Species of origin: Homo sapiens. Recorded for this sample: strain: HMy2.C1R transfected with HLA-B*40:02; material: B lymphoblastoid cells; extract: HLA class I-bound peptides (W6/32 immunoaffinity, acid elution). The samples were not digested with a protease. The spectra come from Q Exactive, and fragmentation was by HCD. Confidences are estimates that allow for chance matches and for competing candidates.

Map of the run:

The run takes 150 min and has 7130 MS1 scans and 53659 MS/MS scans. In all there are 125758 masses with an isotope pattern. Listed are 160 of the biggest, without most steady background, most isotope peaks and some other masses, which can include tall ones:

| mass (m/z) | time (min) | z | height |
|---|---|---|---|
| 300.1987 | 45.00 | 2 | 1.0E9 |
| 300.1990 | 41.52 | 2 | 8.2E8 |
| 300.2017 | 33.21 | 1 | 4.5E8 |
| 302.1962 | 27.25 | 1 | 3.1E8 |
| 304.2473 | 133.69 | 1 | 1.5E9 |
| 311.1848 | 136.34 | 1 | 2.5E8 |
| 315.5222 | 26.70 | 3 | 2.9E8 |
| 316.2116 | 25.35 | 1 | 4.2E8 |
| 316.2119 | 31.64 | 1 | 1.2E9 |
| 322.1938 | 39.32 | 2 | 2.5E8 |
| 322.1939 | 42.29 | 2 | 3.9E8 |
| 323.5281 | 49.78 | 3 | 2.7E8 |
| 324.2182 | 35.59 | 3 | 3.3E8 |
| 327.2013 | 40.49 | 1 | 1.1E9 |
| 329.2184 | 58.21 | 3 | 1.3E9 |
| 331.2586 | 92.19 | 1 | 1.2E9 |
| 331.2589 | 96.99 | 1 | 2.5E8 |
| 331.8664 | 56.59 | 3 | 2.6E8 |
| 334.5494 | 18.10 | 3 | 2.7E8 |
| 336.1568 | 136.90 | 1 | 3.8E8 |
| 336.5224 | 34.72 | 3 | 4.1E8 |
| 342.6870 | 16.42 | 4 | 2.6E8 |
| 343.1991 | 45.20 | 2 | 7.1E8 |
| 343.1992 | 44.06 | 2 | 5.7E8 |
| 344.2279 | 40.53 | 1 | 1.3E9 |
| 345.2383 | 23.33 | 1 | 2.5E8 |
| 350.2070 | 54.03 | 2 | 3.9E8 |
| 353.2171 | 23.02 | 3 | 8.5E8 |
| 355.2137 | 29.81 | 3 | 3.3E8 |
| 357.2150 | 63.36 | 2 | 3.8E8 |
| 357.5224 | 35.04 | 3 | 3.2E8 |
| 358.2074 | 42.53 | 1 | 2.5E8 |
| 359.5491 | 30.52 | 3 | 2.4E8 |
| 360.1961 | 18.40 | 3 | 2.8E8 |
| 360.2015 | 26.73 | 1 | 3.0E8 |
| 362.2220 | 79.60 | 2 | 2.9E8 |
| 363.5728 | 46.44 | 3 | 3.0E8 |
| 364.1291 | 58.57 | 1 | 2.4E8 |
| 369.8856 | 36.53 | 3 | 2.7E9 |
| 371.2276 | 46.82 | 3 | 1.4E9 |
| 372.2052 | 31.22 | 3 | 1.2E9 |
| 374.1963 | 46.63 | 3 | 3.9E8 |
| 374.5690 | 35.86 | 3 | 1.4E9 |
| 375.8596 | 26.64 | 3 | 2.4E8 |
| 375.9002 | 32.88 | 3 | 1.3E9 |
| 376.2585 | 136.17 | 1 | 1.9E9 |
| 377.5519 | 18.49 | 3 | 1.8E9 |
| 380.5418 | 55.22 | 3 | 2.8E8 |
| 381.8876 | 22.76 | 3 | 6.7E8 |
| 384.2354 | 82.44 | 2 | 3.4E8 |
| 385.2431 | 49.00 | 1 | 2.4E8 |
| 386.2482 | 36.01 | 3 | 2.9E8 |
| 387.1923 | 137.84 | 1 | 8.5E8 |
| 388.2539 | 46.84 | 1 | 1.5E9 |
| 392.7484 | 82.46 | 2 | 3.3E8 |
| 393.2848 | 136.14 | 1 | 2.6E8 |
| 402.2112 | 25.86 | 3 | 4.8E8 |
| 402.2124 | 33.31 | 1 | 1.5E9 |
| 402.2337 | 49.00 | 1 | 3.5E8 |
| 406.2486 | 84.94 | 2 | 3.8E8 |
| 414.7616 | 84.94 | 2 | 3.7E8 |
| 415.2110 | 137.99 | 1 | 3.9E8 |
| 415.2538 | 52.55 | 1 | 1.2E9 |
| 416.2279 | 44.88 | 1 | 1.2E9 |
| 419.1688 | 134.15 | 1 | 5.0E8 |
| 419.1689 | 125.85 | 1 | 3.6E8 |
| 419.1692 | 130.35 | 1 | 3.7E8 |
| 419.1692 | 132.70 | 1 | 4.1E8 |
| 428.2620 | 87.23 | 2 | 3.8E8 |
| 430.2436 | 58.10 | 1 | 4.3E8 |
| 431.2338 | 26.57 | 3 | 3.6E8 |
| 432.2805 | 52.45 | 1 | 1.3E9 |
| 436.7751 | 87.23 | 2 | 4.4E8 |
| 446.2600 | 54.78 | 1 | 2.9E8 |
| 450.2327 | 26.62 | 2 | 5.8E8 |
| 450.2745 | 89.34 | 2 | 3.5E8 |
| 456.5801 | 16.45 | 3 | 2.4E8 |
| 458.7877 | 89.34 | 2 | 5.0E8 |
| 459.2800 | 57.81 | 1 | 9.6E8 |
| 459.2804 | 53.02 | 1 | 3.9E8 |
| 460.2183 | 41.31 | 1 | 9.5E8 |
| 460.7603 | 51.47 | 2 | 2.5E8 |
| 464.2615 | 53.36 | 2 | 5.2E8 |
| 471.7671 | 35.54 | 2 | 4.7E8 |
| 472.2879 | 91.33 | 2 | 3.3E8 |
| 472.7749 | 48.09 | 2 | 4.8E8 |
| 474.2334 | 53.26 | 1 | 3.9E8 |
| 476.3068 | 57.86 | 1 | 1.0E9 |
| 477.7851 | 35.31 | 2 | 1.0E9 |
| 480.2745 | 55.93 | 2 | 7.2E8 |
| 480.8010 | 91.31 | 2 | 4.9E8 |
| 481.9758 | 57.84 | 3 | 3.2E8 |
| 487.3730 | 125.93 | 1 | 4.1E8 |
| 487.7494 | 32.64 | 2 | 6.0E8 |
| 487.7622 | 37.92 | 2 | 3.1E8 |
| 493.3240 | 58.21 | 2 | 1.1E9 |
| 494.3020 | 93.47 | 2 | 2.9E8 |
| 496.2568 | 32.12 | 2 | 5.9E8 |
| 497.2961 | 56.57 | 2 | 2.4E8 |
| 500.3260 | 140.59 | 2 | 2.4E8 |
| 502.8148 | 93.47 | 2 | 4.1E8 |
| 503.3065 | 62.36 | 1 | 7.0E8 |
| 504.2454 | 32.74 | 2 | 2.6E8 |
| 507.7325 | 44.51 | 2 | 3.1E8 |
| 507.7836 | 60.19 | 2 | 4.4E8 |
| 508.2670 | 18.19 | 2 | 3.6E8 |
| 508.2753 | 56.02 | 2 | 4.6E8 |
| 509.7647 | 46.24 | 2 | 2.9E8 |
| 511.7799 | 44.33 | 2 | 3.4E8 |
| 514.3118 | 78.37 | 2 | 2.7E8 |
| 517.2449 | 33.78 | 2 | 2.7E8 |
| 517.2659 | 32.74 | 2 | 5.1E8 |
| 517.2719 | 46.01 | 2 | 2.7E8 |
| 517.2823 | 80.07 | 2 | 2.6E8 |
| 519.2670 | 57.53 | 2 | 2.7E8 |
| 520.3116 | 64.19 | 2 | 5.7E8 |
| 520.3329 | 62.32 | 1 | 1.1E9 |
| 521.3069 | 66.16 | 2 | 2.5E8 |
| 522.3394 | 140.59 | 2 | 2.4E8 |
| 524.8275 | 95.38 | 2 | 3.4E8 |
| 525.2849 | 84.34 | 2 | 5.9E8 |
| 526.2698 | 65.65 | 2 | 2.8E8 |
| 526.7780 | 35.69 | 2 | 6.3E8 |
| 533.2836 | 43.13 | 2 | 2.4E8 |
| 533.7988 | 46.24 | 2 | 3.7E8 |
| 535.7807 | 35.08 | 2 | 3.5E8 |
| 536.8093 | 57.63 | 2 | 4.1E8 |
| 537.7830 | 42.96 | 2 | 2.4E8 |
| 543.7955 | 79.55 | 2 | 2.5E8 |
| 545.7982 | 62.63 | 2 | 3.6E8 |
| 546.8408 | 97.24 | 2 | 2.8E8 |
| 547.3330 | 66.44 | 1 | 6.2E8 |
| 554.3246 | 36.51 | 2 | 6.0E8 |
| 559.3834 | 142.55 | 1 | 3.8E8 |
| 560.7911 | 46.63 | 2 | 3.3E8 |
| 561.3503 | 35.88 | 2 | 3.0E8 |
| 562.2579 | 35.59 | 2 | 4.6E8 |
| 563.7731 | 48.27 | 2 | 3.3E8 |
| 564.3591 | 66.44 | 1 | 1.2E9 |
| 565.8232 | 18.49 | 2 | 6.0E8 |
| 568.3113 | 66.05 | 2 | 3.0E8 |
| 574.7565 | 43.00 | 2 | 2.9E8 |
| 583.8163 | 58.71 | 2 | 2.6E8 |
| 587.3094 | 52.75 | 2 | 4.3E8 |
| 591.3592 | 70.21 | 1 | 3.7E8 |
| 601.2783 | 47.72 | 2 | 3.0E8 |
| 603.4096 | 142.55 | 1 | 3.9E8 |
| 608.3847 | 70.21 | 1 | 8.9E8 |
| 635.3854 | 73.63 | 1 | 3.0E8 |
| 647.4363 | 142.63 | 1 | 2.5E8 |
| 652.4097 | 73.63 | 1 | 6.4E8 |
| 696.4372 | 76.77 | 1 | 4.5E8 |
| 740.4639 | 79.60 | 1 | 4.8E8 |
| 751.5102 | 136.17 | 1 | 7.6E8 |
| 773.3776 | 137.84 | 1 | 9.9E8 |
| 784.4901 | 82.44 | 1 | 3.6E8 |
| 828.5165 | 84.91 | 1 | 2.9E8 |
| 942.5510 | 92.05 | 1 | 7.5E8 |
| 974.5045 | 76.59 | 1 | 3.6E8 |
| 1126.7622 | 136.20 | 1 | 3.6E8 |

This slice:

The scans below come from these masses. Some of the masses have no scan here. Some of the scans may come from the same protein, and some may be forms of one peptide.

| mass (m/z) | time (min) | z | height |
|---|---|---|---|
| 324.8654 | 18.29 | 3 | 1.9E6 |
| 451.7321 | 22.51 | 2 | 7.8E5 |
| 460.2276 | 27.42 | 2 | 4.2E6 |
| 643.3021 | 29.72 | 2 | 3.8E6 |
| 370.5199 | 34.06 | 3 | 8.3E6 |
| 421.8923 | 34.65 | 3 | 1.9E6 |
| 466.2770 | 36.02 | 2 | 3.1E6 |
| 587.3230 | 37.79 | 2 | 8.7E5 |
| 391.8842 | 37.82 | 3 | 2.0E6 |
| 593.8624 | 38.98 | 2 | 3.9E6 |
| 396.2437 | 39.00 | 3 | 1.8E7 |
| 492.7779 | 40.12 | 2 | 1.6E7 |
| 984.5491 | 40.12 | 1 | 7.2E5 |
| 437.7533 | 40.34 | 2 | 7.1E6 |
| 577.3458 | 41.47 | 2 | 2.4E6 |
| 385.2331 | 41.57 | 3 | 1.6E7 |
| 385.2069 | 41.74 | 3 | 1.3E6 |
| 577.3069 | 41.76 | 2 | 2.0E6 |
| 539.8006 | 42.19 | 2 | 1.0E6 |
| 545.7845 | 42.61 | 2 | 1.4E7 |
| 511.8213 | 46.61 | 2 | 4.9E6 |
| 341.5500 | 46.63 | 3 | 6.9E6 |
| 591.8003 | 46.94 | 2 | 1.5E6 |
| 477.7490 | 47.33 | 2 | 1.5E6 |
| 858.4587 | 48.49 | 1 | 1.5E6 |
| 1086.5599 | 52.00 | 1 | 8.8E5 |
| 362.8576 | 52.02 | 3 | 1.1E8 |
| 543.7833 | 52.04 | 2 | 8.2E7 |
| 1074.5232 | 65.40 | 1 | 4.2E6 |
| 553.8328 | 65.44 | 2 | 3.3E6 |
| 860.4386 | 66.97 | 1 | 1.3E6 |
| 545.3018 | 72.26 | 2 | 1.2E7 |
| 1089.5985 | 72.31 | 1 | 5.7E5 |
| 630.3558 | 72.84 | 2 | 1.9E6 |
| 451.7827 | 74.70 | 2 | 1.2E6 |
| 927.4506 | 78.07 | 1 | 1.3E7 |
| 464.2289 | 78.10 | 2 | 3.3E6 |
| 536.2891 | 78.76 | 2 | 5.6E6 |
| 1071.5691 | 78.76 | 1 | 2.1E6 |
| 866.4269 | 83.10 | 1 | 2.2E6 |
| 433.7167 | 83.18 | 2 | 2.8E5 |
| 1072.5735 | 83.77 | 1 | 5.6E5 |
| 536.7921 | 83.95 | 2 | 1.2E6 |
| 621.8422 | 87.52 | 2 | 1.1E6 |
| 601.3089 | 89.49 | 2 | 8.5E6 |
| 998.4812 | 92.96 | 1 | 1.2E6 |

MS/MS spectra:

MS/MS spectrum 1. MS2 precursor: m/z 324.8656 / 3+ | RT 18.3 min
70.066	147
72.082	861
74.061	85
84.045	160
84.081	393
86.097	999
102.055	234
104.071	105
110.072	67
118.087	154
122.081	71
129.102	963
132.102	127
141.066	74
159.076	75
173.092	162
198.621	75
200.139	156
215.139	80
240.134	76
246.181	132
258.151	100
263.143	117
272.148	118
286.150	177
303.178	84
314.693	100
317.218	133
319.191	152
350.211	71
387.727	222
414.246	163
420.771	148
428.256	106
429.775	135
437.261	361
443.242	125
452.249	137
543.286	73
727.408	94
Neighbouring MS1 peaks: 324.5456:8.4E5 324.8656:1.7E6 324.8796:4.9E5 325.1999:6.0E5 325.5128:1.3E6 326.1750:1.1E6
Best candidate: REKELAKV (prob. 99%)
From: Huntingtin-interacting protein K (HYPK, Q9NX55)
Explained peaks: 72.082 is imm(V), 84.045 is imm(E-H2O), 84.081 is imm(K-NH3), 86.097 is imm(L/I), 102.055 is imm(E), 118.087 is y1, 198.621 is b3-H2O++, 200.139 is AK internal, 246.181 is y2, 263.143 is b4-H2O++, 272.148 is b4++, 286.150 is b2, 317.218 is y3, 319.191 is precursor-NH3+++, 414.246 is b3, 428.256 is b7++, 543.286 is b4, 727.408 is b6

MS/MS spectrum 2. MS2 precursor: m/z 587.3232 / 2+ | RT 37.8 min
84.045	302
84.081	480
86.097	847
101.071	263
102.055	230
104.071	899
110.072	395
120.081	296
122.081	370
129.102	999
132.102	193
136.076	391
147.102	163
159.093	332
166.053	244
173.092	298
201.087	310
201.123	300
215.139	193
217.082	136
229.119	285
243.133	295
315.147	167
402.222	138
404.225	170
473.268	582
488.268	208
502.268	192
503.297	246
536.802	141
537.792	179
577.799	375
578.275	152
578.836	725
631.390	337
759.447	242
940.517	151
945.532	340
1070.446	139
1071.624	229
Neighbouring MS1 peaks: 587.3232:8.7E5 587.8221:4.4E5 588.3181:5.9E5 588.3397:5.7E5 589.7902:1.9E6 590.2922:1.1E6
Best candidate: VEWQKVRQT (prob. 99%)
From: DCN1-like protein 5 (DCUN1D5, Q9BTE7)
Explained peaks: 84.045 is imm(E-H2O), 84.081 is imm(K-NH3), 101.071 is imm(Q), 102.055 is y1-H2O, 159.093 is imm(W), 201.123 is a2, 229.119 is b2, 404.225 is y3, 473.268 is y7++, 503.297 is y4, 537.792 is y8++, 631.390 is y5, 759.447 is y6, 945.532 is y7

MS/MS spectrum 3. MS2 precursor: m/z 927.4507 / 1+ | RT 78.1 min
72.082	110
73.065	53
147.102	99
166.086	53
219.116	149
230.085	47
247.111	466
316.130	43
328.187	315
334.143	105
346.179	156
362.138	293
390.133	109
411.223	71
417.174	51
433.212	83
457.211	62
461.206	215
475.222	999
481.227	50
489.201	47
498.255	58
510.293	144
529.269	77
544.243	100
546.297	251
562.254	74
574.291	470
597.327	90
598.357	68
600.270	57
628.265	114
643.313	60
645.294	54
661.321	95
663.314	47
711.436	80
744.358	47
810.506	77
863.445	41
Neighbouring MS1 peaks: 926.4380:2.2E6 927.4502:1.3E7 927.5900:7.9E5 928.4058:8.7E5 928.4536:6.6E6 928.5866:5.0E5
Best candidate: LDVM(ox)VSTF (prob. 99%)
From: Protein S100-A4 (S100A4, P26447)
Explained peaks: 72.082 is imm(V), 166.086 is y1, 219.116 is VM(ox)-CO internal, 247.111 is VM(ox) internal, 328.187 is b3, 334.143 is M(ox)VS internal, 346.179 is VM(ox)V internal, 362.138 is DVM(ox) internal, 411.223 is b4-CH4SO, 433.212 is VM(ox)VS internal, 457.211 is b4-H2O, 461.206 is DVM(ox)V internal, 475.222 is b4, 510.293 is b5-CH4SO, 546.297 is a5, 574.291 is b5, 597.327 is b6-CH4SO, 600.270 is y5, 643.313 is b6-H2O, 661.321 is b6, 744.358 is b7-H2O

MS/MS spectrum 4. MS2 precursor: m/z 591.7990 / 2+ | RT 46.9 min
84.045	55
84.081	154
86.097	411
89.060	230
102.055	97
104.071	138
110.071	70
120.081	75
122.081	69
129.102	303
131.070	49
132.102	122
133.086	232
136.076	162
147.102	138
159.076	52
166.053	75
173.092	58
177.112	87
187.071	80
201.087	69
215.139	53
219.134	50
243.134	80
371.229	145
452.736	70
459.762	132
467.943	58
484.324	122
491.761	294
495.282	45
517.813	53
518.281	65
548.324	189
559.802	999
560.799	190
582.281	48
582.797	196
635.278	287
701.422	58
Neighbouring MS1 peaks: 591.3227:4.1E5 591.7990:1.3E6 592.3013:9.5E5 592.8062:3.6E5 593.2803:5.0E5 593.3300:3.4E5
Best candidate: AEYRDIRLM(ox) (prob. 90%)
From: Proteasome activator complex subunit 1 (PSME1, Q06323)
Explained peaks: 84.045 is imm(E-H2O), 86.097 is imm(L/I), 102.055 is imm(E), 136.076 is imm(Y), 166.053 is y1, 173.092 is a2, 201.087 is b2, 215.139 is y2-CH4SO, 452.736 is b7++, 459.762 is y7-CH4SO++, 484.324 is y4-CH4SO, 491.761 is y7++, 548.324 is y4, 559.802 is precursor-CH4SO++, 582.797 is precursor-H2O++, 635.278 is b5

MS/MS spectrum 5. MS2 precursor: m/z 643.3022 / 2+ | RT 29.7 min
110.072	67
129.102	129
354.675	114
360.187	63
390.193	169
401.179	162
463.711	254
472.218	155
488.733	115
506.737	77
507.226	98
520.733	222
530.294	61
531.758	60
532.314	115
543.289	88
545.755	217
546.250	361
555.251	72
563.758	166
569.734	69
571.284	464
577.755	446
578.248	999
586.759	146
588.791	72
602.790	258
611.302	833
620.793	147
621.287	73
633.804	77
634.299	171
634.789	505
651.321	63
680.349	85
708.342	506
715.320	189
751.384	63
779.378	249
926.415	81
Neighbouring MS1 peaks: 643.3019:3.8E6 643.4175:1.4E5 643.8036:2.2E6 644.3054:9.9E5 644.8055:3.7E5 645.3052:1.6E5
Best candidate: REDAVHAM(ox)NNL (prob. 99%)
From: RNA-binding protein 47 (RBM47, A0AV96)
Explained peaks: 110.072 is imm(H), 354.675 is b6++, 360.187 is y3, 390.193 is b7++, 401.179 is b3, 463.711 is b8++, 472.218 is b4, 507.226 is y4, 520.733 is b9++, 543.289 is a5, 571.284 is b5, 577.755 is b10++, 611.302 is precursor-CH4SO++, 634.299 is precursor-H2O++, 634.789 is precursor-NH3++, 651.321 is y6-CH4SO, 680.349 is a6, 708.342 is b6, 715.320 is y6, 751.384 is a7, 779.378 is b7, 926.415 is b8

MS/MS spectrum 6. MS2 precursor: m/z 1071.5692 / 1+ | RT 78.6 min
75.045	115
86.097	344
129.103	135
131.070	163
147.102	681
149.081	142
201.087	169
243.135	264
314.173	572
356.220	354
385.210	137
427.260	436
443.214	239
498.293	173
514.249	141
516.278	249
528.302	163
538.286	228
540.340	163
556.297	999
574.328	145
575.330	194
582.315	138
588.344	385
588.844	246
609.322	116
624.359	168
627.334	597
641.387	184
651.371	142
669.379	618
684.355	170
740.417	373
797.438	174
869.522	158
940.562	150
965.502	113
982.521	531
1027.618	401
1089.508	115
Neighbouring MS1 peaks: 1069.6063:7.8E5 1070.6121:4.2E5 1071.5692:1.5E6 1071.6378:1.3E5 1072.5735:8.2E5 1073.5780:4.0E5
Best candidate: AEILELAGNAA (prob. 99%)
From: Histone H2A type 1-C (H2AC6, Q93077) (or a close relative)
Explained peaks: 86.097 is imm(L/I), 201.087 is b2, 243.135 is EI internal, 314.173 is b3, 356.220 is EIL internal, 427.260 is b4, 516.278 is y6, 528.302 is a5, 538.286 is b5-H2O, 556.297 is b5, 641.387 is a6, 651.371 is b6-H2O, 669.379 is b6, 740.417 is b7, 797.438 is b8, 965.502 is b10-NH3, 982.521 is b10

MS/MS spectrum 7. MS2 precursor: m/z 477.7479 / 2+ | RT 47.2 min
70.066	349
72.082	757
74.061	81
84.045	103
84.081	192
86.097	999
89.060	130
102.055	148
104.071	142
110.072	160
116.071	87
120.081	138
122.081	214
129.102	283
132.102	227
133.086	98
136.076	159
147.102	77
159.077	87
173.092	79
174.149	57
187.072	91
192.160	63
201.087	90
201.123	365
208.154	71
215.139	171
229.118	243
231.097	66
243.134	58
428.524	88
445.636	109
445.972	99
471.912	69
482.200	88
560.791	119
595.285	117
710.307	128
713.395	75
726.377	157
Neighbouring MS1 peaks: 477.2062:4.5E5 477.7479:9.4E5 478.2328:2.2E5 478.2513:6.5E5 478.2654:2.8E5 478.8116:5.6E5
Best candidate: VETGDAHII (prob. 90%)
From: Repressor of RNA polymerase III transcription MAF1 homolog (MAF1, Q9H063)
Explained peaks: 72.082 is imm(V), 74.061 is imm(T), 84.045 is imm(E-H2O), 86.097 is imm(L/I), 102.055 is imm(E), 110.072 is imm(H), 132.102 is y1, 159.077 is TG internal, 187.072 is DA internal, 201.123 is a2, 229.118 is b2, 231.097 is ET internal, 710.307 is b7, 726.377 is y7

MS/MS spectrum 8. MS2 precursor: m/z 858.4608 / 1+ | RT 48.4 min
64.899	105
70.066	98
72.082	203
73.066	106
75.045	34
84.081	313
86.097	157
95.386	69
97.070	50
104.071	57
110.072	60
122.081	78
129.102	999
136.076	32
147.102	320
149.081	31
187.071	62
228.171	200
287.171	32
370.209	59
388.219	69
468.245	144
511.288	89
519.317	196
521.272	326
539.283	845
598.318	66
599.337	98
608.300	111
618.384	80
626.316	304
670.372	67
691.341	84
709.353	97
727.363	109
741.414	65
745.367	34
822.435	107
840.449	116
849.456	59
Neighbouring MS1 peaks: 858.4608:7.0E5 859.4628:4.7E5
Best candidate: (pyro)-QEVKASTL (prob. 99%)
From: E3 ubiquitin-protein ligase RNF213 (RNF213, Q63HN8)
Explained peaks: 72.082 is imm(V), 84.081 is imm(K-NH3), 86.097 is imm(L/I), 228.171 is VK internal, 287.171 is KAS internal, 388.219 is KAST internal, 468.245 is b4, 511.288 is a5, 519.317 is y5, 521.272 is b5-H2O, 539.283 is b5, 598.318 is a6, 608.300 is b6-H2O, 618.384 is y6, 626.316 is b6, 709.353 is b7-H2O, 727.363 is b7, 840.449 is precursor-H2O

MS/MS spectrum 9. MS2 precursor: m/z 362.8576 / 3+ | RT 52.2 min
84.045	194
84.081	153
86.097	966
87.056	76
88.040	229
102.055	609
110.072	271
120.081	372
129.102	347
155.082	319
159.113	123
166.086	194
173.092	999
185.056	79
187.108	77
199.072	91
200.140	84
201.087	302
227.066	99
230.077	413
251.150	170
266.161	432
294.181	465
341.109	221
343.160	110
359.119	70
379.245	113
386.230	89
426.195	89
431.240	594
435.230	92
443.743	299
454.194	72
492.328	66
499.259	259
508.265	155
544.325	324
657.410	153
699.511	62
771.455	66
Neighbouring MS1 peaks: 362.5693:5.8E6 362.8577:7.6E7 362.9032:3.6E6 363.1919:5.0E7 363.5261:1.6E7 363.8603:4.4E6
Best candidate: AEDNLIHKF (prob. 99%)
From: NACHT, LRR and PYD domains-containing protein 2 (NLRP2, Q9NX02)
Explained peaks: 84.045 is imm(E-H2O), 84.081 is imm(K-NH3), 86.097 is imm(L/I), 87.056 is imm(N), 88.040 is imm(D), 102.055 is imm(E), 110.072 is imm(H), 120.081 is imm(F), 166.086 is y1, 173.092 is a2, 201.087 is b2, 230.077 is DN internal, 251.150 is IH internal, 266.161 is HK internal, 294.181 is y2, 341.109 is EDN-H2O internal, 343.160 is DNL internal, 359.119 is EDN internal, 379.245 is IHK internal, 386.230 is y6++, 431.240 is y3, 435.230 is y7-NH3++, 443.743 is y7++, 492.328 is LIHK internal, 499.259 is y8-H2O++, 508.265 is y8++, 544.325 is y4, 657.410 is y5, 771.455 is y6

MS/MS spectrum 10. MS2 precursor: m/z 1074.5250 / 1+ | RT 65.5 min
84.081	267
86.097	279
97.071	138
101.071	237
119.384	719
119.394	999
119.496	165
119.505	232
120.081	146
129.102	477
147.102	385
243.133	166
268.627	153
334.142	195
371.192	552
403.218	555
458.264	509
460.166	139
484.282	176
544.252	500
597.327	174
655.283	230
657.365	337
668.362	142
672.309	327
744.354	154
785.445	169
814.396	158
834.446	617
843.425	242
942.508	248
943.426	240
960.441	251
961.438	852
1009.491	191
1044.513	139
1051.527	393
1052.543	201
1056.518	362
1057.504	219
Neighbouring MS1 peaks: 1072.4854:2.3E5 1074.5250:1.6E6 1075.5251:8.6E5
Best candidate: LEQLSQDEL (prob. 90%)
From: NACHT, LRR and PYD domains-containing protein 2 (NLRP2, Q9NX02) (or a close relative)
Explained peaks: 86.097 is imm(L/I), 101.071 is imm(Q), 243.133 is b2, 371.192 is b3, 460.166 is SQDE internal, 484.282 is b4, 814.396 is b7, 943.426 is b8, 961.438 is y8, 1056.518 is precursor-H2O, 1057.504 is precursor-NH3

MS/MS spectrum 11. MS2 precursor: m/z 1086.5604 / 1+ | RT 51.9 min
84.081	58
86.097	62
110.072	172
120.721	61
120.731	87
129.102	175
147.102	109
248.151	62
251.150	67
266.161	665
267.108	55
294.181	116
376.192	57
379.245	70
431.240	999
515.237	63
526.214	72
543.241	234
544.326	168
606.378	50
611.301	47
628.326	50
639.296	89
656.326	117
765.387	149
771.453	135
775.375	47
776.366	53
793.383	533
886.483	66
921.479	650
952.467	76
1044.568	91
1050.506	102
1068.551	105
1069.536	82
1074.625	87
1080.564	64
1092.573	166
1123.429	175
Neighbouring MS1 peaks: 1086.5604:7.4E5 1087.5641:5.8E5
The same neutral mass as scan 9, at another charge and at about the same time. The peaks in common include that scan's y2, y3, y4 and y6.
Best candidate: AEDNLIHKF (prob. 99%)
From: NACHT, LRR and PYD domains-containing protein 2 (NLRP2, Q9NX02)
Explained peaks: 84.081 is imm(K-NH3), 86.097 is imm(L/I), 110.072 is imm(H), 251.150 is IH internal, 266.161 is HK internal, 294.181 is y2, 379.245 is IHK internal, 431.240 is y3, 526.214 is b5-NH3, 543.241 is b5, 544.326 is y4, 628.326 is a6, 639.296 is b6-NH3, 656.326 is b6, 765.387 is a7, 771.453 is y6, 775.375 is b7-H2O, 793.383 is b7, 886.483 is y7, 921.479 is b8, 1068.551 is precursor-H2O, 1069.536 is precursor-NH3

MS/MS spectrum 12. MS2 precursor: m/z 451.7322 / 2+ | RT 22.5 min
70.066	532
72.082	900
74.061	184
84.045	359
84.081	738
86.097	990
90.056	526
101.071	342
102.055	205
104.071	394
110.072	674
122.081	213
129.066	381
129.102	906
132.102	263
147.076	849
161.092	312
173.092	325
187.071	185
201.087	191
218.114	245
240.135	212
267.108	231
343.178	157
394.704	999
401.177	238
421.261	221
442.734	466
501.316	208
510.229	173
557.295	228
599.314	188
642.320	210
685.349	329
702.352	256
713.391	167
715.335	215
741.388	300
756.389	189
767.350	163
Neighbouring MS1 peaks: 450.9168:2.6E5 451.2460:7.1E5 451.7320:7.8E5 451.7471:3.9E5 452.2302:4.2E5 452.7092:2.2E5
Best candidate: KEGEIQAGA (prob. 98%)
From: Cytoplasmic dynein 1 intermediate chain 2 (DYNC1I2, Q13409)
Explained peaks: 84.045 is imm(E-H2O), 84.081 is imm(K-NH3), 86.097 is imm(L/I), 90.056 is y1, 101.071 is imm(Q), 102.055 is imm(E), 129.066 is y2-H2O, 147.076 is y2, 218.114 is y3, 240.135 is b2-H2O, 343.178 is b6++, 442.734 is precursor-H2O++, 557.295 is b5, 685.349 is b6, 756.389 is b7

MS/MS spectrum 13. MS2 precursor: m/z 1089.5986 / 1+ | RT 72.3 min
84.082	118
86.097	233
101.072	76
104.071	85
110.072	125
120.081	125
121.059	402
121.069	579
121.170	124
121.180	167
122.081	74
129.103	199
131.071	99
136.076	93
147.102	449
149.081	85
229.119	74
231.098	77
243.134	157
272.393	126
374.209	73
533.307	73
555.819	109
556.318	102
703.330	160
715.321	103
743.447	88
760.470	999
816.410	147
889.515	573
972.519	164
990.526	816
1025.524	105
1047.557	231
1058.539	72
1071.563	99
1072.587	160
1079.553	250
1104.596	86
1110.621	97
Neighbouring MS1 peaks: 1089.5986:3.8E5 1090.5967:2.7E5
Best candidate: AEEPIYIRV (prob. 99%)
From: NACHT, LRR and PYD domains-containing protein 2 (NLRP2, Q9NX02)
Explained peaks: 86.097 is imm(L/I), 136.076 is imm(Y), 374.209 is PIY internal, 533.307 is y4-NH3, 703.330 is b6, 743.447 is y6-NH3, 760.470 is y6, 816.410 is b7, 889.515 is y7, 972.519 is b8

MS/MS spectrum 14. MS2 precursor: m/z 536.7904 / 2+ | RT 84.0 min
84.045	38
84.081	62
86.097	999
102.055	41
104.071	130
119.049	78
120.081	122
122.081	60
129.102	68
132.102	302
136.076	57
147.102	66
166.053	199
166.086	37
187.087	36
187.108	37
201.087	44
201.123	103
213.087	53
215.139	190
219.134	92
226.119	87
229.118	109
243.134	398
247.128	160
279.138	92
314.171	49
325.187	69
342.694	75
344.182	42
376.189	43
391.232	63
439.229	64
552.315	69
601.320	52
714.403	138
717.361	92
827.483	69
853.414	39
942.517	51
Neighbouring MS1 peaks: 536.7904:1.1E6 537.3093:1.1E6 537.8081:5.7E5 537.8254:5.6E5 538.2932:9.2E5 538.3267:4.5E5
Best candidate: LEIPQVNIM(ox) (prob. 85%)
From: GPN-loop GTPase 3 (GPN3, Q9UHW5)
Explained peaks: 84.045 is imm(E-H2O), 86.097 is imm(L/I), 102.055 is imm(E), 166.053 is y1, 215.139 is a2, 226.119 is PQ internal, 243.134 is b2, 279.138 is y2, 325.187 is PQV internal, 439.229 is PQVN internal, 552.315 is PQVNI internal, 717.361 is y6

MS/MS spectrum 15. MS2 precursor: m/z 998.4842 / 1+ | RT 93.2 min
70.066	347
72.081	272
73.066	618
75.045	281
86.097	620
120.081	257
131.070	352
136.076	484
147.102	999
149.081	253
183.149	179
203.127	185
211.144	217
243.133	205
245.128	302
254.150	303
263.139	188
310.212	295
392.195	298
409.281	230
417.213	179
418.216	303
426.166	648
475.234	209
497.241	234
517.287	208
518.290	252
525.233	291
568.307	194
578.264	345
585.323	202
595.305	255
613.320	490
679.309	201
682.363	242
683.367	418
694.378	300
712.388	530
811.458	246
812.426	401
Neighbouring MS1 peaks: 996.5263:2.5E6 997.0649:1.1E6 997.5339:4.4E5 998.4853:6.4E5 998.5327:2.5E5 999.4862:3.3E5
Best candidate: GEPFFTTSL (prob. 99%)
From: Protein arginine N-methyltransferase 7 (PRMT7, Q9NVM4)
Explained peaks: 70.066 is imm(P), 86.097 is imm(L/I), 120.081 is imm(F), 568.307 is y5, 578.264 is b5, 679.309 is b6, 812.426 is y7

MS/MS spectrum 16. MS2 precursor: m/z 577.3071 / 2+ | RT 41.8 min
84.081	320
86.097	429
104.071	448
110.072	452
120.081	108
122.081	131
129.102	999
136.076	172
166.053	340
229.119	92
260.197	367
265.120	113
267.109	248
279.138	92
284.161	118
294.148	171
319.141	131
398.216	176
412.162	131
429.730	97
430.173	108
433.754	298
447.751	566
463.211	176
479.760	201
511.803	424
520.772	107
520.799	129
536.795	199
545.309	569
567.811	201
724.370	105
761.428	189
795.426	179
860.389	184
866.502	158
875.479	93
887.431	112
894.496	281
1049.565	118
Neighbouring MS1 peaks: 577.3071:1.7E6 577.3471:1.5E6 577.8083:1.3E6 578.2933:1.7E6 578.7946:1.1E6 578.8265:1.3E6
Best candidate: REVFTKNM(ox)L (prob. 90%)
From: E3 ubiquitin-protein ligase RNF213 (RNF213, Q63HN8)
Explained peaks: 84.081 is imm(K-NH3), 86.097 is imm(L/I), 120.081 is imm(F), 279.138 is y2, 429.730 is b7-NH3++, 545.309 is precursor-CH4SO++, 761.428 is b6, 875.479 is b7
Looks chimeric with: HEYPYGIKM(ox), charge 2, m/z 577.27; its peaks: 166.053 is y1, 267.109 is b2, 294.148 is y2, 430.173 is b3, 724.370 is y6, 860.389 is b7, 887.431 is y7

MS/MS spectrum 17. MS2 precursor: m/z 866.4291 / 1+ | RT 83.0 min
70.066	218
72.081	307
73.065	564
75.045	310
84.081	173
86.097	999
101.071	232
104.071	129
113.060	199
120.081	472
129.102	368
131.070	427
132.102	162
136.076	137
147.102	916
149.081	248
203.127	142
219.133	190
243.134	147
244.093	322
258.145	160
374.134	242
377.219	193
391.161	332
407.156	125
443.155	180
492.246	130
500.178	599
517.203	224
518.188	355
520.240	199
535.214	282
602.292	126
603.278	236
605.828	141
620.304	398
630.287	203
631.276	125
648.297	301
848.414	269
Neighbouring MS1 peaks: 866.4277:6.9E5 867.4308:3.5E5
Best candidate: QDFSGISL (prob. 98%)
From: E3 ubiquitin-protein ligase UBR2 (UBR2, Q8IWV8)
Explained peaks: 86.097 is imm(L/I), 101.071 is a1, 120.081 is imm(F), 132.102 is y1, 219.133 is y2, 244.093 is b2, 258.145 is SGI internal, 391.161 is b3, 407.156 is DFSG internal, 517.203 is b5-H2O, 518.188 is b5-NH3, 535.214 is b5, 620.304 is a6, 630.287 is b6-H2O, 631.276 is b6-NH3, 648.297 is b6, 848.414 is precursor-H2O

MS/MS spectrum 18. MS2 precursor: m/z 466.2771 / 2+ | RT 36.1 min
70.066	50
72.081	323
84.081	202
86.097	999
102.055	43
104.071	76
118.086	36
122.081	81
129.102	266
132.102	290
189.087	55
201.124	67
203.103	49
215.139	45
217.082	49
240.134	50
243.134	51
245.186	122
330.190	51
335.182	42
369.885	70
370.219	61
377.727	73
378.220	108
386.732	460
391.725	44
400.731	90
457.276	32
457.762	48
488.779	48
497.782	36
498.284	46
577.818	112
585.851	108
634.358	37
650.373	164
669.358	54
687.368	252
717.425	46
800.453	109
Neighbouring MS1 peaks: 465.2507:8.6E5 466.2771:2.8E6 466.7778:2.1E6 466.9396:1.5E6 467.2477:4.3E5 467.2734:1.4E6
Best candidate: KEKDSVIL (prob. 90%)
From: Breast cancer type 2 susceptibility protein (BRCA2, P51587)
Explained peaks: 72.081 is imm(V), 84.081 is imm(K-NH3), 86.097 is imm(L/I), 102.055 is imm(E), 132.102 is y1, 240.134 is b2-H2O, 245.186 is y2, 335.182 is b6-H2O++, 391.725 is b7-H2O++, 400.731 is b7++, 457.276 is precursor-H2O++, 457.762 is precursor-NH3++, 669.358 is b6-H2O, 687.368 is b6, 800.453 is b7

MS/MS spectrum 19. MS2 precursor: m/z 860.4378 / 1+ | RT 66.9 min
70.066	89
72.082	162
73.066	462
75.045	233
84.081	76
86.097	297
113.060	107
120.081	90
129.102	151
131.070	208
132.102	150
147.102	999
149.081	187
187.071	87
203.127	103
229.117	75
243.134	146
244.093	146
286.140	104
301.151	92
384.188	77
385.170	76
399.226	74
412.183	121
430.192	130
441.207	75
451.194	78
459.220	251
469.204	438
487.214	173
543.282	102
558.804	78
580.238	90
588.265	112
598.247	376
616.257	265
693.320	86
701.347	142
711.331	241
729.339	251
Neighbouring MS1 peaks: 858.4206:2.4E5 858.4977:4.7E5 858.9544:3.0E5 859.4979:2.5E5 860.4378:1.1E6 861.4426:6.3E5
Best candidate: GEGSGVEIL (prob. 60%) / GIDSNELL (prob. 30%)
From: Membrane-associated phosphatidylinositol transfer protein 1 (PITPNM1, O00562) (or a close relative), if the peptide is right
Explained peaks (top candidate): 72.082 is imm(V), 86.097 is imm(L/I), 132.102 is y1, 187.071 is b2, 244.093 is b3, 286.140 is GVE internal, 301.151 is GSGV internal, 399.226 is GVEI internal, 459.220 is a6, 469.204 is b6-H2O, 487.214 is b6, 588.265 is a7, 598.247 is b7-H2O, 616.257 is b7, 701.347 is a8, 711.331 is b8-H2O, 729.339 is b8

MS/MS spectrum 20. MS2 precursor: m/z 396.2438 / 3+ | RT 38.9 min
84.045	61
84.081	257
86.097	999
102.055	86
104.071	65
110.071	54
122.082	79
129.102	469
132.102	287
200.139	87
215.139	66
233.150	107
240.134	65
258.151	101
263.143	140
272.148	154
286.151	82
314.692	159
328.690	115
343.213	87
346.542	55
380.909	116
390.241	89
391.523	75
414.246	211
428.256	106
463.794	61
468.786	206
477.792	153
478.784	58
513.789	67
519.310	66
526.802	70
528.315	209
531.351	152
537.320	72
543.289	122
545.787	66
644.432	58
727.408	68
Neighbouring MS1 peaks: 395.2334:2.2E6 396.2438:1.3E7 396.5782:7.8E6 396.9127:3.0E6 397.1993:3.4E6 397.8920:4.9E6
Against scan 1, the neutral mass is about 214.13 Da heavier. The peaks in common include that scan's b2, b3, b4, b4++, b6 and b7++. Shifted by that mass: that scan's y3 to 531.351 (y5 here).
Best candidate: REKELAKVTI (prob. 99%)
From: Huntingtin-interacting protein K (HYPK, Q9NX55)
Explained peaks: 84.045 is imm(E-H2O), 84.081 is imm(K-NH3), 86.097 is imm(L/I), 102.055 is imm(E), 132.102 is y1, 200.139 is AK internal, 215.139 is y2-H2O, 233.150 is y2, 263.143 is b4-H2O++, 272.148 is b4++, 286.151 is b2, 328.690 is b5++, 390.241 is precursor-H2O+++, 414.246 is b3, 428.256 is b7++, 468.786 is b8-H2O++, 477.792 is b8++, 519.310 is b9-H2O++, 528.315 is b9++, 531.351 is y5, 543.289 is b4, 644.432 is y6, 727.408 is b6

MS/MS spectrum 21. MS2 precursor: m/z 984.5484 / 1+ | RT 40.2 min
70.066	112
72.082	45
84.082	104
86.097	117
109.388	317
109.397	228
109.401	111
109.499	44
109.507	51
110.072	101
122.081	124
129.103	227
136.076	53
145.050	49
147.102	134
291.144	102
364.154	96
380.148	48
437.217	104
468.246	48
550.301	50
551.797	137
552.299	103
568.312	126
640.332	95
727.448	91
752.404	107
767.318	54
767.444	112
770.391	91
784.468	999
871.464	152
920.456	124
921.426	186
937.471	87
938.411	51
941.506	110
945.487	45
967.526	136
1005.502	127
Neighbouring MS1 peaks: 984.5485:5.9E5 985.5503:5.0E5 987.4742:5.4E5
Best candidate: AEPAVQRTL (prob. 90%)
From: CD99 antigen (CD99, P14209)
Explained peaks: 70.066 is imm(P), 72.082 is imm(V), 86.097 is imm(L/I), 468.246 is b5, 752.404 is b7, 767.444 is y7-NH3, 784.468 is y7, 967.526 is precursor-NH3

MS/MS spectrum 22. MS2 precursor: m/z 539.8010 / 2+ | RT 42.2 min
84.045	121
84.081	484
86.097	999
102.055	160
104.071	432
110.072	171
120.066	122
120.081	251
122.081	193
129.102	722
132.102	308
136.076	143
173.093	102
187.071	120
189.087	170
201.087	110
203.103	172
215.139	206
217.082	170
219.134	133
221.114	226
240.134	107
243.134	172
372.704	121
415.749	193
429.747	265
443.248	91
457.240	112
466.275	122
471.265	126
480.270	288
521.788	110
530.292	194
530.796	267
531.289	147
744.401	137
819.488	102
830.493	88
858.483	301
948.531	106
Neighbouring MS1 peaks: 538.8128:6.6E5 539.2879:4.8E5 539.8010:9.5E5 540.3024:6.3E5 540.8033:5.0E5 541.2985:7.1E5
Best candidate: KERFSPLTT (prob. 90%)
From: ATP synthase peripheral stalk subunit OSCP, mitochondrial (ATP5PO, P48047)
Explained peaks: 84.045 is imm(E-H2O), 84.081 is imm(K-NH3), 86.097 is imm(L/I), 102.055 is y1-H2O, 120.066 is y1, 120.081 is imm(F), 203.103 is y2-H2O, 215.139 is LT internal, 221.114 is y2, 240.134 is b2-H2O, 429.747 is b7++, 471.265 is b8-H2O++, 480.270 is b8++, 530.796 is precursor-H2O++, 531.289 is precursor-NH3++, 830.493 is a7, 858.483 is b7

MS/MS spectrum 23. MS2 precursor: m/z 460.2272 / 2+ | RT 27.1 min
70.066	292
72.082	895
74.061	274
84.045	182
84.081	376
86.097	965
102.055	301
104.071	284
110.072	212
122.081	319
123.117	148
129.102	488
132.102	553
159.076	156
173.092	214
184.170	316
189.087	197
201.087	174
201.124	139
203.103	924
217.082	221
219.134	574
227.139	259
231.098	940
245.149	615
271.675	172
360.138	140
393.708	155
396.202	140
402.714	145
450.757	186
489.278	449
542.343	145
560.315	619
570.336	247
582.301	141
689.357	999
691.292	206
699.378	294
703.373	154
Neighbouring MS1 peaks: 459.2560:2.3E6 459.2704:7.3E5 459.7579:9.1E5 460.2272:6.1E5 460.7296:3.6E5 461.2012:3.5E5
Best candidate: TEEAGGRSL (prob. 99%)
From: Transmembrane protein 41A (TMEM41A, Q96HV5)
Explained peaks: 74.061 is a1, 84.045 is imm(E-H2O), 86.097 is imm(L/I), 102.055 is imm(E), 132.102 is y1, 173.092 is EA-CO internal, 201.087 is EA internal, 201.124 is y2-H2O, 203.103 is a2, 219.134 is y2, 231.098 is b2, 360.138 is b3, 489.278 is y5, 560.315 is y6, 689.357 is y7

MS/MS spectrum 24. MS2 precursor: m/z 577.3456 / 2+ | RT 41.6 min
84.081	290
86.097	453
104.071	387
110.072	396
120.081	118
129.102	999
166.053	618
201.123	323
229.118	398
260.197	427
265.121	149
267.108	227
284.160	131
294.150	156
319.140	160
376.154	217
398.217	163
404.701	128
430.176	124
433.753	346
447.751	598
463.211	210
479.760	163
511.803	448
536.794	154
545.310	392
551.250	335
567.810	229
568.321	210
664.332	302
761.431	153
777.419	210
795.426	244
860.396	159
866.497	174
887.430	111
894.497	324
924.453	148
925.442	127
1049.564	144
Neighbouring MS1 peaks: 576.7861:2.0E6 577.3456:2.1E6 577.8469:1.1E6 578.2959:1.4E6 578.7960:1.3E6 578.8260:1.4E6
Best candidate: REKFPHVKL (prob. 85%)
From: CDK5 and ABL1 enzyme substrate 2 (CABLES2, Q9BTV7)
Explained peaks: 84.081 is imm(K-NH3), 86.097 is imm(L/I), 110.072 is imm(H), 120.081 is imm(F), 260.197 is y2, 398.217 is b6++, 447.751 is b7++, 511.803 is b8++, 777.419 is b6-H2O, 795.426 is b6, 866.497 is a7, 894.497 is b7

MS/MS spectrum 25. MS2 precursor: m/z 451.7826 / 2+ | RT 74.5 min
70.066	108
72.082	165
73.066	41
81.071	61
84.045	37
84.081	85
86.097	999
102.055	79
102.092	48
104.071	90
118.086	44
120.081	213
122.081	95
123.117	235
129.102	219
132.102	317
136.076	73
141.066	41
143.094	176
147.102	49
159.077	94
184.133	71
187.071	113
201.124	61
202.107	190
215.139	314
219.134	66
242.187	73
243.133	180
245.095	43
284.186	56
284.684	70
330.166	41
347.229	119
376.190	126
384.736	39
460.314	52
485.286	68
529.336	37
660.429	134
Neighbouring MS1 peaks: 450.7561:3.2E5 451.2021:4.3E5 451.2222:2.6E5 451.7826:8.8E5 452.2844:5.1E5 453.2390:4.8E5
Best candidate: LESLIKSL (prob. 99%)
From: Centromere protein P (CENPP, Q6IPU0)
Explained peaks: 84.045 is imm(E-H2O), 84.081 is imm(K-NH3), 86.097 is imm(L/I), 102.055 is imm(E), 132.102 is y1, 201.124 is y2-H2O, 215.139 is a2, 219.134 is y2, 242.187 is IK internal, 243.133 is b2, 330.166 is b3, 347.229 is y3, 460.314 is y4, 660.429 is y6

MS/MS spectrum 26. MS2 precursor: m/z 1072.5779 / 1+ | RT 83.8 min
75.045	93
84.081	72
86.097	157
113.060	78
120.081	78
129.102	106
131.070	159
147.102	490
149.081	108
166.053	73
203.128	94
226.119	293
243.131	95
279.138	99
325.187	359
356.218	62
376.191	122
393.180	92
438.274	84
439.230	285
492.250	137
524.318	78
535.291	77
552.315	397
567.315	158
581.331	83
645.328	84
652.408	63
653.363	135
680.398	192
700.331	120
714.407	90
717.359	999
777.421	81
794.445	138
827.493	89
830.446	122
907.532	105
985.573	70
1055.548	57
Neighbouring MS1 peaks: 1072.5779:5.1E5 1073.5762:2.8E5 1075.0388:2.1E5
The same neutral mass as scan 14, in a different charge state and at about the same time. Shared peaks include scan 14's b2, y1, y2 and y6.
Best candidate: LEIPQVNIM(ox) (prob. 90%)
From: GPN-loop GTPase 3 (GPN3, Q9UHW5)
Explained peaks: 86.097 is imm(L/I), 166.053 is y1, 226.119 is PQ internal, 243.131 is b2, 279.138 is y2, 325.187 is PQV internal, 356.218 is b3, 393.180 is y3, 438.274 is IPQV internal, 439.230 is PQVN internal, 492.250 is y4, 552.315 is PQVNI internal, 581.331 is b5, 652.408 is a6, 653.363 is y6-CH4SO, 680.398 is b6, 700.331 is y6-NH3, 717.359 is y6, 777.421 is b7-NH3, 794.445 is b7, 830.446 is y7, 907.532 is b8, 1055.548 is precursor-NH3

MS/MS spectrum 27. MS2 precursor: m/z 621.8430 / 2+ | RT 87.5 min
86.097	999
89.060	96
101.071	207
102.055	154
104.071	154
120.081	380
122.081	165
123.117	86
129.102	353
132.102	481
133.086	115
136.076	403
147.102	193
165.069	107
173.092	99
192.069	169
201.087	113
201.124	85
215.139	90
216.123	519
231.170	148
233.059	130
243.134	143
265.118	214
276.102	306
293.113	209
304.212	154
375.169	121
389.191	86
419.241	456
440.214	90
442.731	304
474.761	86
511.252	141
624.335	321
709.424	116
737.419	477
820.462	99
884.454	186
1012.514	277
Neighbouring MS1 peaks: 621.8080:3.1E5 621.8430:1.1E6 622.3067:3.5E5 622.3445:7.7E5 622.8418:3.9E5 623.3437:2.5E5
Best candidate: (pyro)-QEKAALIM(ox)QVL (prob. 99%)
From: Cleavage stimulation factor subunit 2 tau variant (CSTF2T, Q9H0L4)
Explained peaks: 86.097 is imm(L/I), 101.071 is imm(Q), 102.055 is imm(E), 132.102 is y1, 231.170 is y2, 375.169 is M(ox)QV internal, 440.214 is b4, 442.731 is b8++, 511.252 is b5, 624.335 is b6, 709.424 is a7, 737.419 is b7, 820.462 is b8-CH4SO, 884.454 is b8, 1012.514 is b9

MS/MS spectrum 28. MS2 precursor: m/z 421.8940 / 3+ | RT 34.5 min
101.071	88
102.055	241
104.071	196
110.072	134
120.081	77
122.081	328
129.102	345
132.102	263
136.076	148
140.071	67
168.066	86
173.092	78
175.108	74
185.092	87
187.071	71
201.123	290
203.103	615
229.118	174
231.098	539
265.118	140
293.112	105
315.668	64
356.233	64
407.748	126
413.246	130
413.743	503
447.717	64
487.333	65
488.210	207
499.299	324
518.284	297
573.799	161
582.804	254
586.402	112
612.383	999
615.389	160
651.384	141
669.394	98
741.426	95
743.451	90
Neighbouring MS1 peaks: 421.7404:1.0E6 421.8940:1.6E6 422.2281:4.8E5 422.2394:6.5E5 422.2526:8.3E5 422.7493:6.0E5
Best candidate: VEYEQKRAQL (prob. 95%)
From: WW domain-binding protein 11 (WBP11, Q9Y2W2)
Explained peaks: 101.071 is imm(Q), 102.055 is imm(E), 132.102 is y1, 136.076 is imm(Y), 201.123 is a2, 229.118 is b2, 518.284 is y8++, 573.799 is y9-H2O++, 582.804 is y9++, 615.389 is y5, 743.451 is y6

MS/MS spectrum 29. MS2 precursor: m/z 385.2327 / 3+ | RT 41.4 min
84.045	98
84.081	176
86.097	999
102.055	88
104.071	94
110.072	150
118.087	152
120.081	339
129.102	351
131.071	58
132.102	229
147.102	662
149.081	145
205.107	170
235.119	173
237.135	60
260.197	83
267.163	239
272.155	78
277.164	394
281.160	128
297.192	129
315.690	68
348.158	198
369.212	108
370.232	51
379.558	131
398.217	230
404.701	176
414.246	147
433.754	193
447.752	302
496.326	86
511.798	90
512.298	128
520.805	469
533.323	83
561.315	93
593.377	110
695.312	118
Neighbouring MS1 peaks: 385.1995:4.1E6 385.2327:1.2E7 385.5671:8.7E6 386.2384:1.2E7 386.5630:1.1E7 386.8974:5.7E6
The same neutral mass as scan 24, in a different charge state and at about the same time. The peaks in common include that scan's b6++, b7++, b8++ and y2.
Best candidate: REKFPHVKL (prob. 99%)
From: CDK5 and ABL1 enzyme substrate 2 (CABLES2, Q9BTV7)
Explained peaks: 84.045 is imm(E-H2O), 84.081 is imm(K-NH3), 86.097 is imm(L/I), 102.055 is imm(E), 110.072 is imm(H), 120.081 is imm(F), 132.102 is y1, 235.119 is PH internal, 237.135 is HV internal, 260.197 is y2, 272.155 is b4-H2O++, 281.160 is b4++, 297.192 is y5++, 379.558 is precursor-NH3+++, 398.217 is b6++, 414.246 is b3, 447.752 is b7++, 496.326 is y4, 511.798 is b8++, 533.323 is a4, 561.315 is b4, 593.377 is y5

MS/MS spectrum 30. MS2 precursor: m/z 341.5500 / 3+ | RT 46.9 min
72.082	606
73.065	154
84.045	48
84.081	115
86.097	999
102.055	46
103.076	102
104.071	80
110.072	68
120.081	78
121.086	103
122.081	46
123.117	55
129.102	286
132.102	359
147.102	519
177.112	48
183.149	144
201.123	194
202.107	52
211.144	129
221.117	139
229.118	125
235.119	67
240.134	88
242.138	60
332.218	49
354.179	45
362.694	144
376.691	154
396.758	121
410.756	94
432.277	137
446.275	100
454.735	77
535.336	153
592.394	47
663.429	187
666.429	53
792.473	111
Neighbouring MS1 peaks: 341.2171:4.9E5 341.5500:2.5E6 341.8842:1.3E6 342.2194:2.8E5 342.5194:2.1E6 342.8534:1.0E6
Best candidate: VEKPRPLAL (prob. 99%)
From: PHD finger protein 20 (PHF20, Q9BVI0)
Explained peaks: 72.082 is imm(V), 84.045 is imm(E-H2O), 84.081 is imm(K-NH3), 86.097 is imm(L/I), 102.055 is imm(E), 132.102 is y1, 183.149 is PL-CO internal, 201.123 is a2, 211.144 is PL internal, 229.118 is b2, 410.756 is b7++, 446.275 is b8++, 535.336 is PRPLA internal, 666.429 is y6

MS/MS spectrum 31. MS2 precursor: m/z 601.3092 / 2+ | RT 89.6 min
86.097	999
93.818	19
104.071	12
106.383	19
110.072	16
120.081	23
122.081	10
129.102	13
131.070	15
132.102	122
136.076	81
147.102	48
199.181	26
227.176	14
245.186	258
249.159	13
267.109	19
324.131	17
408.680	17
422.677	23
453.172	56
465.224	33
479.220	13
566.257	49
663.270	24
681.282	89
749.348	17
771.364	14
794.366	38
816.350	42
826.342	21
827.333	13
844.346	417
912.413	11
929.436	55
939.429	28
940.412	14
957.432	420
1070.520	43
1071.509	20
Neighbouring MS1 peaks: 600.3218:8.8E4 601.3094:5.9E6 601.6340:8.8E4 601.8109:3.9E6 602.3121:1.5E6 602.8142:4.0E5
Best candidate: GEHEIDYILL (prob. 99%)
From: Isopentenyl-diphosphate Delta-isomerase 1 (IDI1, Q13907)
Explained peaks: 86.097 is imm(L/I), 110.072 is imm(H), 132.102 is y1, 136.076 is imm(Y), 227.176 is y2-H2O, 245.186 is y2, 267.109 is EH internal, 324.131 is b3, 422.677 is b7++, 453.172 is b4, 479.220 is b8++, 566.257 is b5, 663.270 is b6-H2O, 681.282 is b6, 816.350 is a7, 826.342 is b7-H2O, 844.346 is b7, 929.436 is a8, 939.429 is b8-H2O, 957.432 is b8, 1070.520 is b9

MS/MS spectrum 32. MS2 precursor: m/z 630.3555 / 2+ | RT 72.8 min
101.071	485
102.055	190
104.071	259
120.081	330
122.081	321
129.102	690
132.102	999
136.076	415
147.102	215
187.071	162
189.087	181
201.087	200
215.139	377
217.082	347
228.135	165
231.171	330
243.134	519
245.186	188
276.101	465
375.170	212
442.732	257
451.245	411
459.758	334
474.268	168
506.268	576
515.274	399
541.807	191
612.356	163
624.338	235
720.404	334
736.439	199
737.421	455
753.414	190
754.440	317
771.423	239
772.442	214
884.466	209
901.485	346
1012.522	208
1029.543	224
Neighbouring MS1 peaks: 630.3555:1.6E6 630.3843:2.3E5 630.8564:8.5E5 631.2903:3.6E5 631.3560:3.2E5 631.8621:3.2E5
Relative to scan 27, the neutral mass is about 17.03 Da heavier. The peaks in common include that scan's y1 and y2. Shifted by that mass, divided by the ion's charge: scan 27's b7 to 754.440, b8 to 901.485, b8++ to 451.245, b9 to 1029.543.
Best candidate: QEKAALIM(ox)QVL (prob. 90%)
From: Cleavage stimulation factor subunit 2 tau variant (CSTF2T, Q9H0L4)
Explained peaks: 101.071 is a1, 102.055 is imm(E), 132.102 is y1, 228.135 is QV internal, 231.171 is y2, 276.101 is M(ox)Q internal, 375.170 is M(ox)QV internal, 442.732 is b8-NH3++, 451.245 is b8++, 506.268 is y4, 515.274 is b9++, 624.338 is b6-NH3, 736.439 is b7-H2O, 737.421 is b7-NH3, 754.440 is b7, 901.485 is b8, 1012.522 is b9-NH3, 1029.543 is b9

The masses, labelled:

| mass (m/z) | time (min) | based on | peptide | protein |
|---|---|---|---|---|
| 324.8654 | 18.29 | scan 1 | REKELAKV | HYPK |
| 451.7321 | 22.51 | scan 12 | KEGEIQAGA | DYNC1I2 |
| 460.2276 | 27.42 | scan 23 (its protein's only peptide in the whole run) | TEEAGGRSL | TMEM41A (rests on one peptide) |
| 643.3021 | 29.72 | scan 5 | REDAVHAM(ox)NNL | RBM47 |
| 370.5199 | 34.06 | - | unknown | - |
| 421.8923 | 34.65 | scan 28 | VEYEQKRAQL | WBP11 |
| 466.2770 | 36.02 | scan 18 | KEKDSVIL | BRCA2 |
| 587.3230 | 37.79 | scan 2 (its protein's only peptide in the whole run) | VEWQKVRQT | DCUN1D5 (rests on one peptide) |
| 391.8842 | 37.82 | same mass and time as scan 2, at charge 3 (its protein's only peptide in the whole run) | VEWQKVRQT | DCUN1D5 (rests on one peptide) |
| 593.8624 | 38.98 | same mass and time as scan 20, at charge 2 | REKELAKVTI | HYPK |
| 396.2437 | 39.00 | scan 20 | REKELAKVTI | HYPK |
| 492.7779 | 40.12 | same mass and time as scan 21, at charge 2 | AEPAVQRTL | CD99 |
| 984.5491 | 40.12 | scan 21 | AEPAVQRTL | CD99 |
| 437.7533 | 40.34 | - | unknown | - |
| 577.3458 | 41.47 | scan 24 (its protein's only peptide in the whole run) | REKFPHVKL | CABLES2 (rests on one peptide) |
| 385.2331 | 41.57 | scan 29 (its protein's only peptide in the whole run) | REKFPHVKL | CABLES2 (rests on one peptide) |
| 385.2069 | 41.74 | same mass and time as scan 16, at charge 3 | REVFTKNM(ox)L | RNF213 |
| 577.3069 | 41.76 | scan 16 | REVFTKNM(ox)L | RNF213 |
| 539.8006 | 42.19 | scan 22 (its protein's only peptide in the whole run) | KERFSPLTT | ATP5PO (rests on one peptide) |
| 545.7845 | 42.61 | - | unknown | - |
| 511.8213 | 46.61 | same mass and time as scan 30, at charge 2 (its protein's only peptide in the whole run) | VEKPRPLAL | PHF20 (rests on one peptide) |
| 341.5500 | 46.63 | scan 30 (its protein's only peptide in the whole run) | VEKPRPLAL | PHF20 (rests on one peptide) |
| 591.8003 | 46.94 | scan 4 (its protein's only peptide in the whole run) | AEYRDIRLM(ox) | PSME1 (rests on one peptide) |
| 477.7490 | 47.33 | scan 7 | VETGDAHII | MAF1 |
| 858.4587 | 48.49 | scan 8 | (pyro)-QEVKASTL | RNF213 |
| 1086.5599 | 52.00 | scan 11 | AEDNLIHKF | NLRP2 |
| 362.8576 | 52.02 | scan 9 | AEDNLIHKF | NLRP2 |
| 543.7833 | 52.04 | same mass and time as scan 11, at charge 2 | AEDNLIHKF | NLRP2 |
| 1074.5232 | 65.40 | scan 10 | LEQLSQDEL | NLRP2 (or a close relative) |
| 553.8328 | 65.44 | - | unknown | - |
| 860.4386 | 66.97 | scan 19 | GEGSGVEIL (uncertain) | PITPNM1 (or a close relative), if the peptide is right |
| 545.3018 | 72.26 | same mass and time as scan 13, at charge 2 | AEEPIYIRV | NLRP2 |
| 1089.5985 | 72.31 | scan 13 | AEEPIYIRV | NLRP2 |
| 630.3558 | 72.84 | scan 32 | QEKAALIM(ox)QVL | CSTF2T |
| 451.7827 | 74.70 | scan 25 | LESLIKSL | CENPP |
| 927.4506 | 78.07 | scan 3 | LDVM(ox)VSTF | S100A4 |
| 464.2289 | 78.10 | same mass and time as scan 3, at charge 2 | LDVM(ox)VSTF | S100A4 |
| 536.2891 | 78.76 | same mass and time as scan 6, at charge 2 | AEILELAGNAA | H2AC6 (or a close relative) |
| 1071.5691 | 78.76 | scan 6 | AEILELAGNAA | H2AC6 (or a close relative) |
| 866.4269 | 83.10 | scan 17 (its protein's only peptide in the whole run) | QDFSGISL | UBR2 (rests on one peptide) |
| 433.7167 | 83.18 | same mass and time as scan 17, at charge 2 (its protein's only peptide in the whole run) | QDFSGISL | UBR2 (rests on one peptide) |
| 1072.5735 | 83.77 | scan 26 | LEIPQVNIM(ox) | GPN3 |
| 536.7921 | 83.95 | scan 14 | LEIPQVNIM(ox) | GPN3 |
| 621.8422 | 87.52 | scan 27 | (pyro)-QEKAALIM(ox)QVL | CSTF2T |
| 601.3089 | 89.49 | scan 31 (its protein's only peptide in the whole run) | GEHEIDYILL | IDI1 (rests on one peptide) |
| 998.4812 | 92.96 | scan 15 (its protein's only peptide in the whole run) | GEPFFTTSL | PRMT7 (rests on one peptide) |

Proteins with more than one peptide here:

- Scans 1 and 20: 2 peptides of Huntingtin-interacting protein K (HYPK, Q9NX55). These scans cover residues 73-82 of its 121 residues.
- Scans 8 and 16: 2 peptides of E3 ubiquitin-protein ligase RNF213 (RNF213, Q63HN8). These scans cover residues 366-373 and 915-923 of its 5207 residues.
- Scans 9, 10, 11 and 13: 3 peptides of NACHT, LRR and PYD domains-containing protein 2 (NLRP2, Q9NX02). These scans cover residues 15-23, 231-239 and 348-356 of its 1062 residues. 1 of the peptides could also come from a close relative.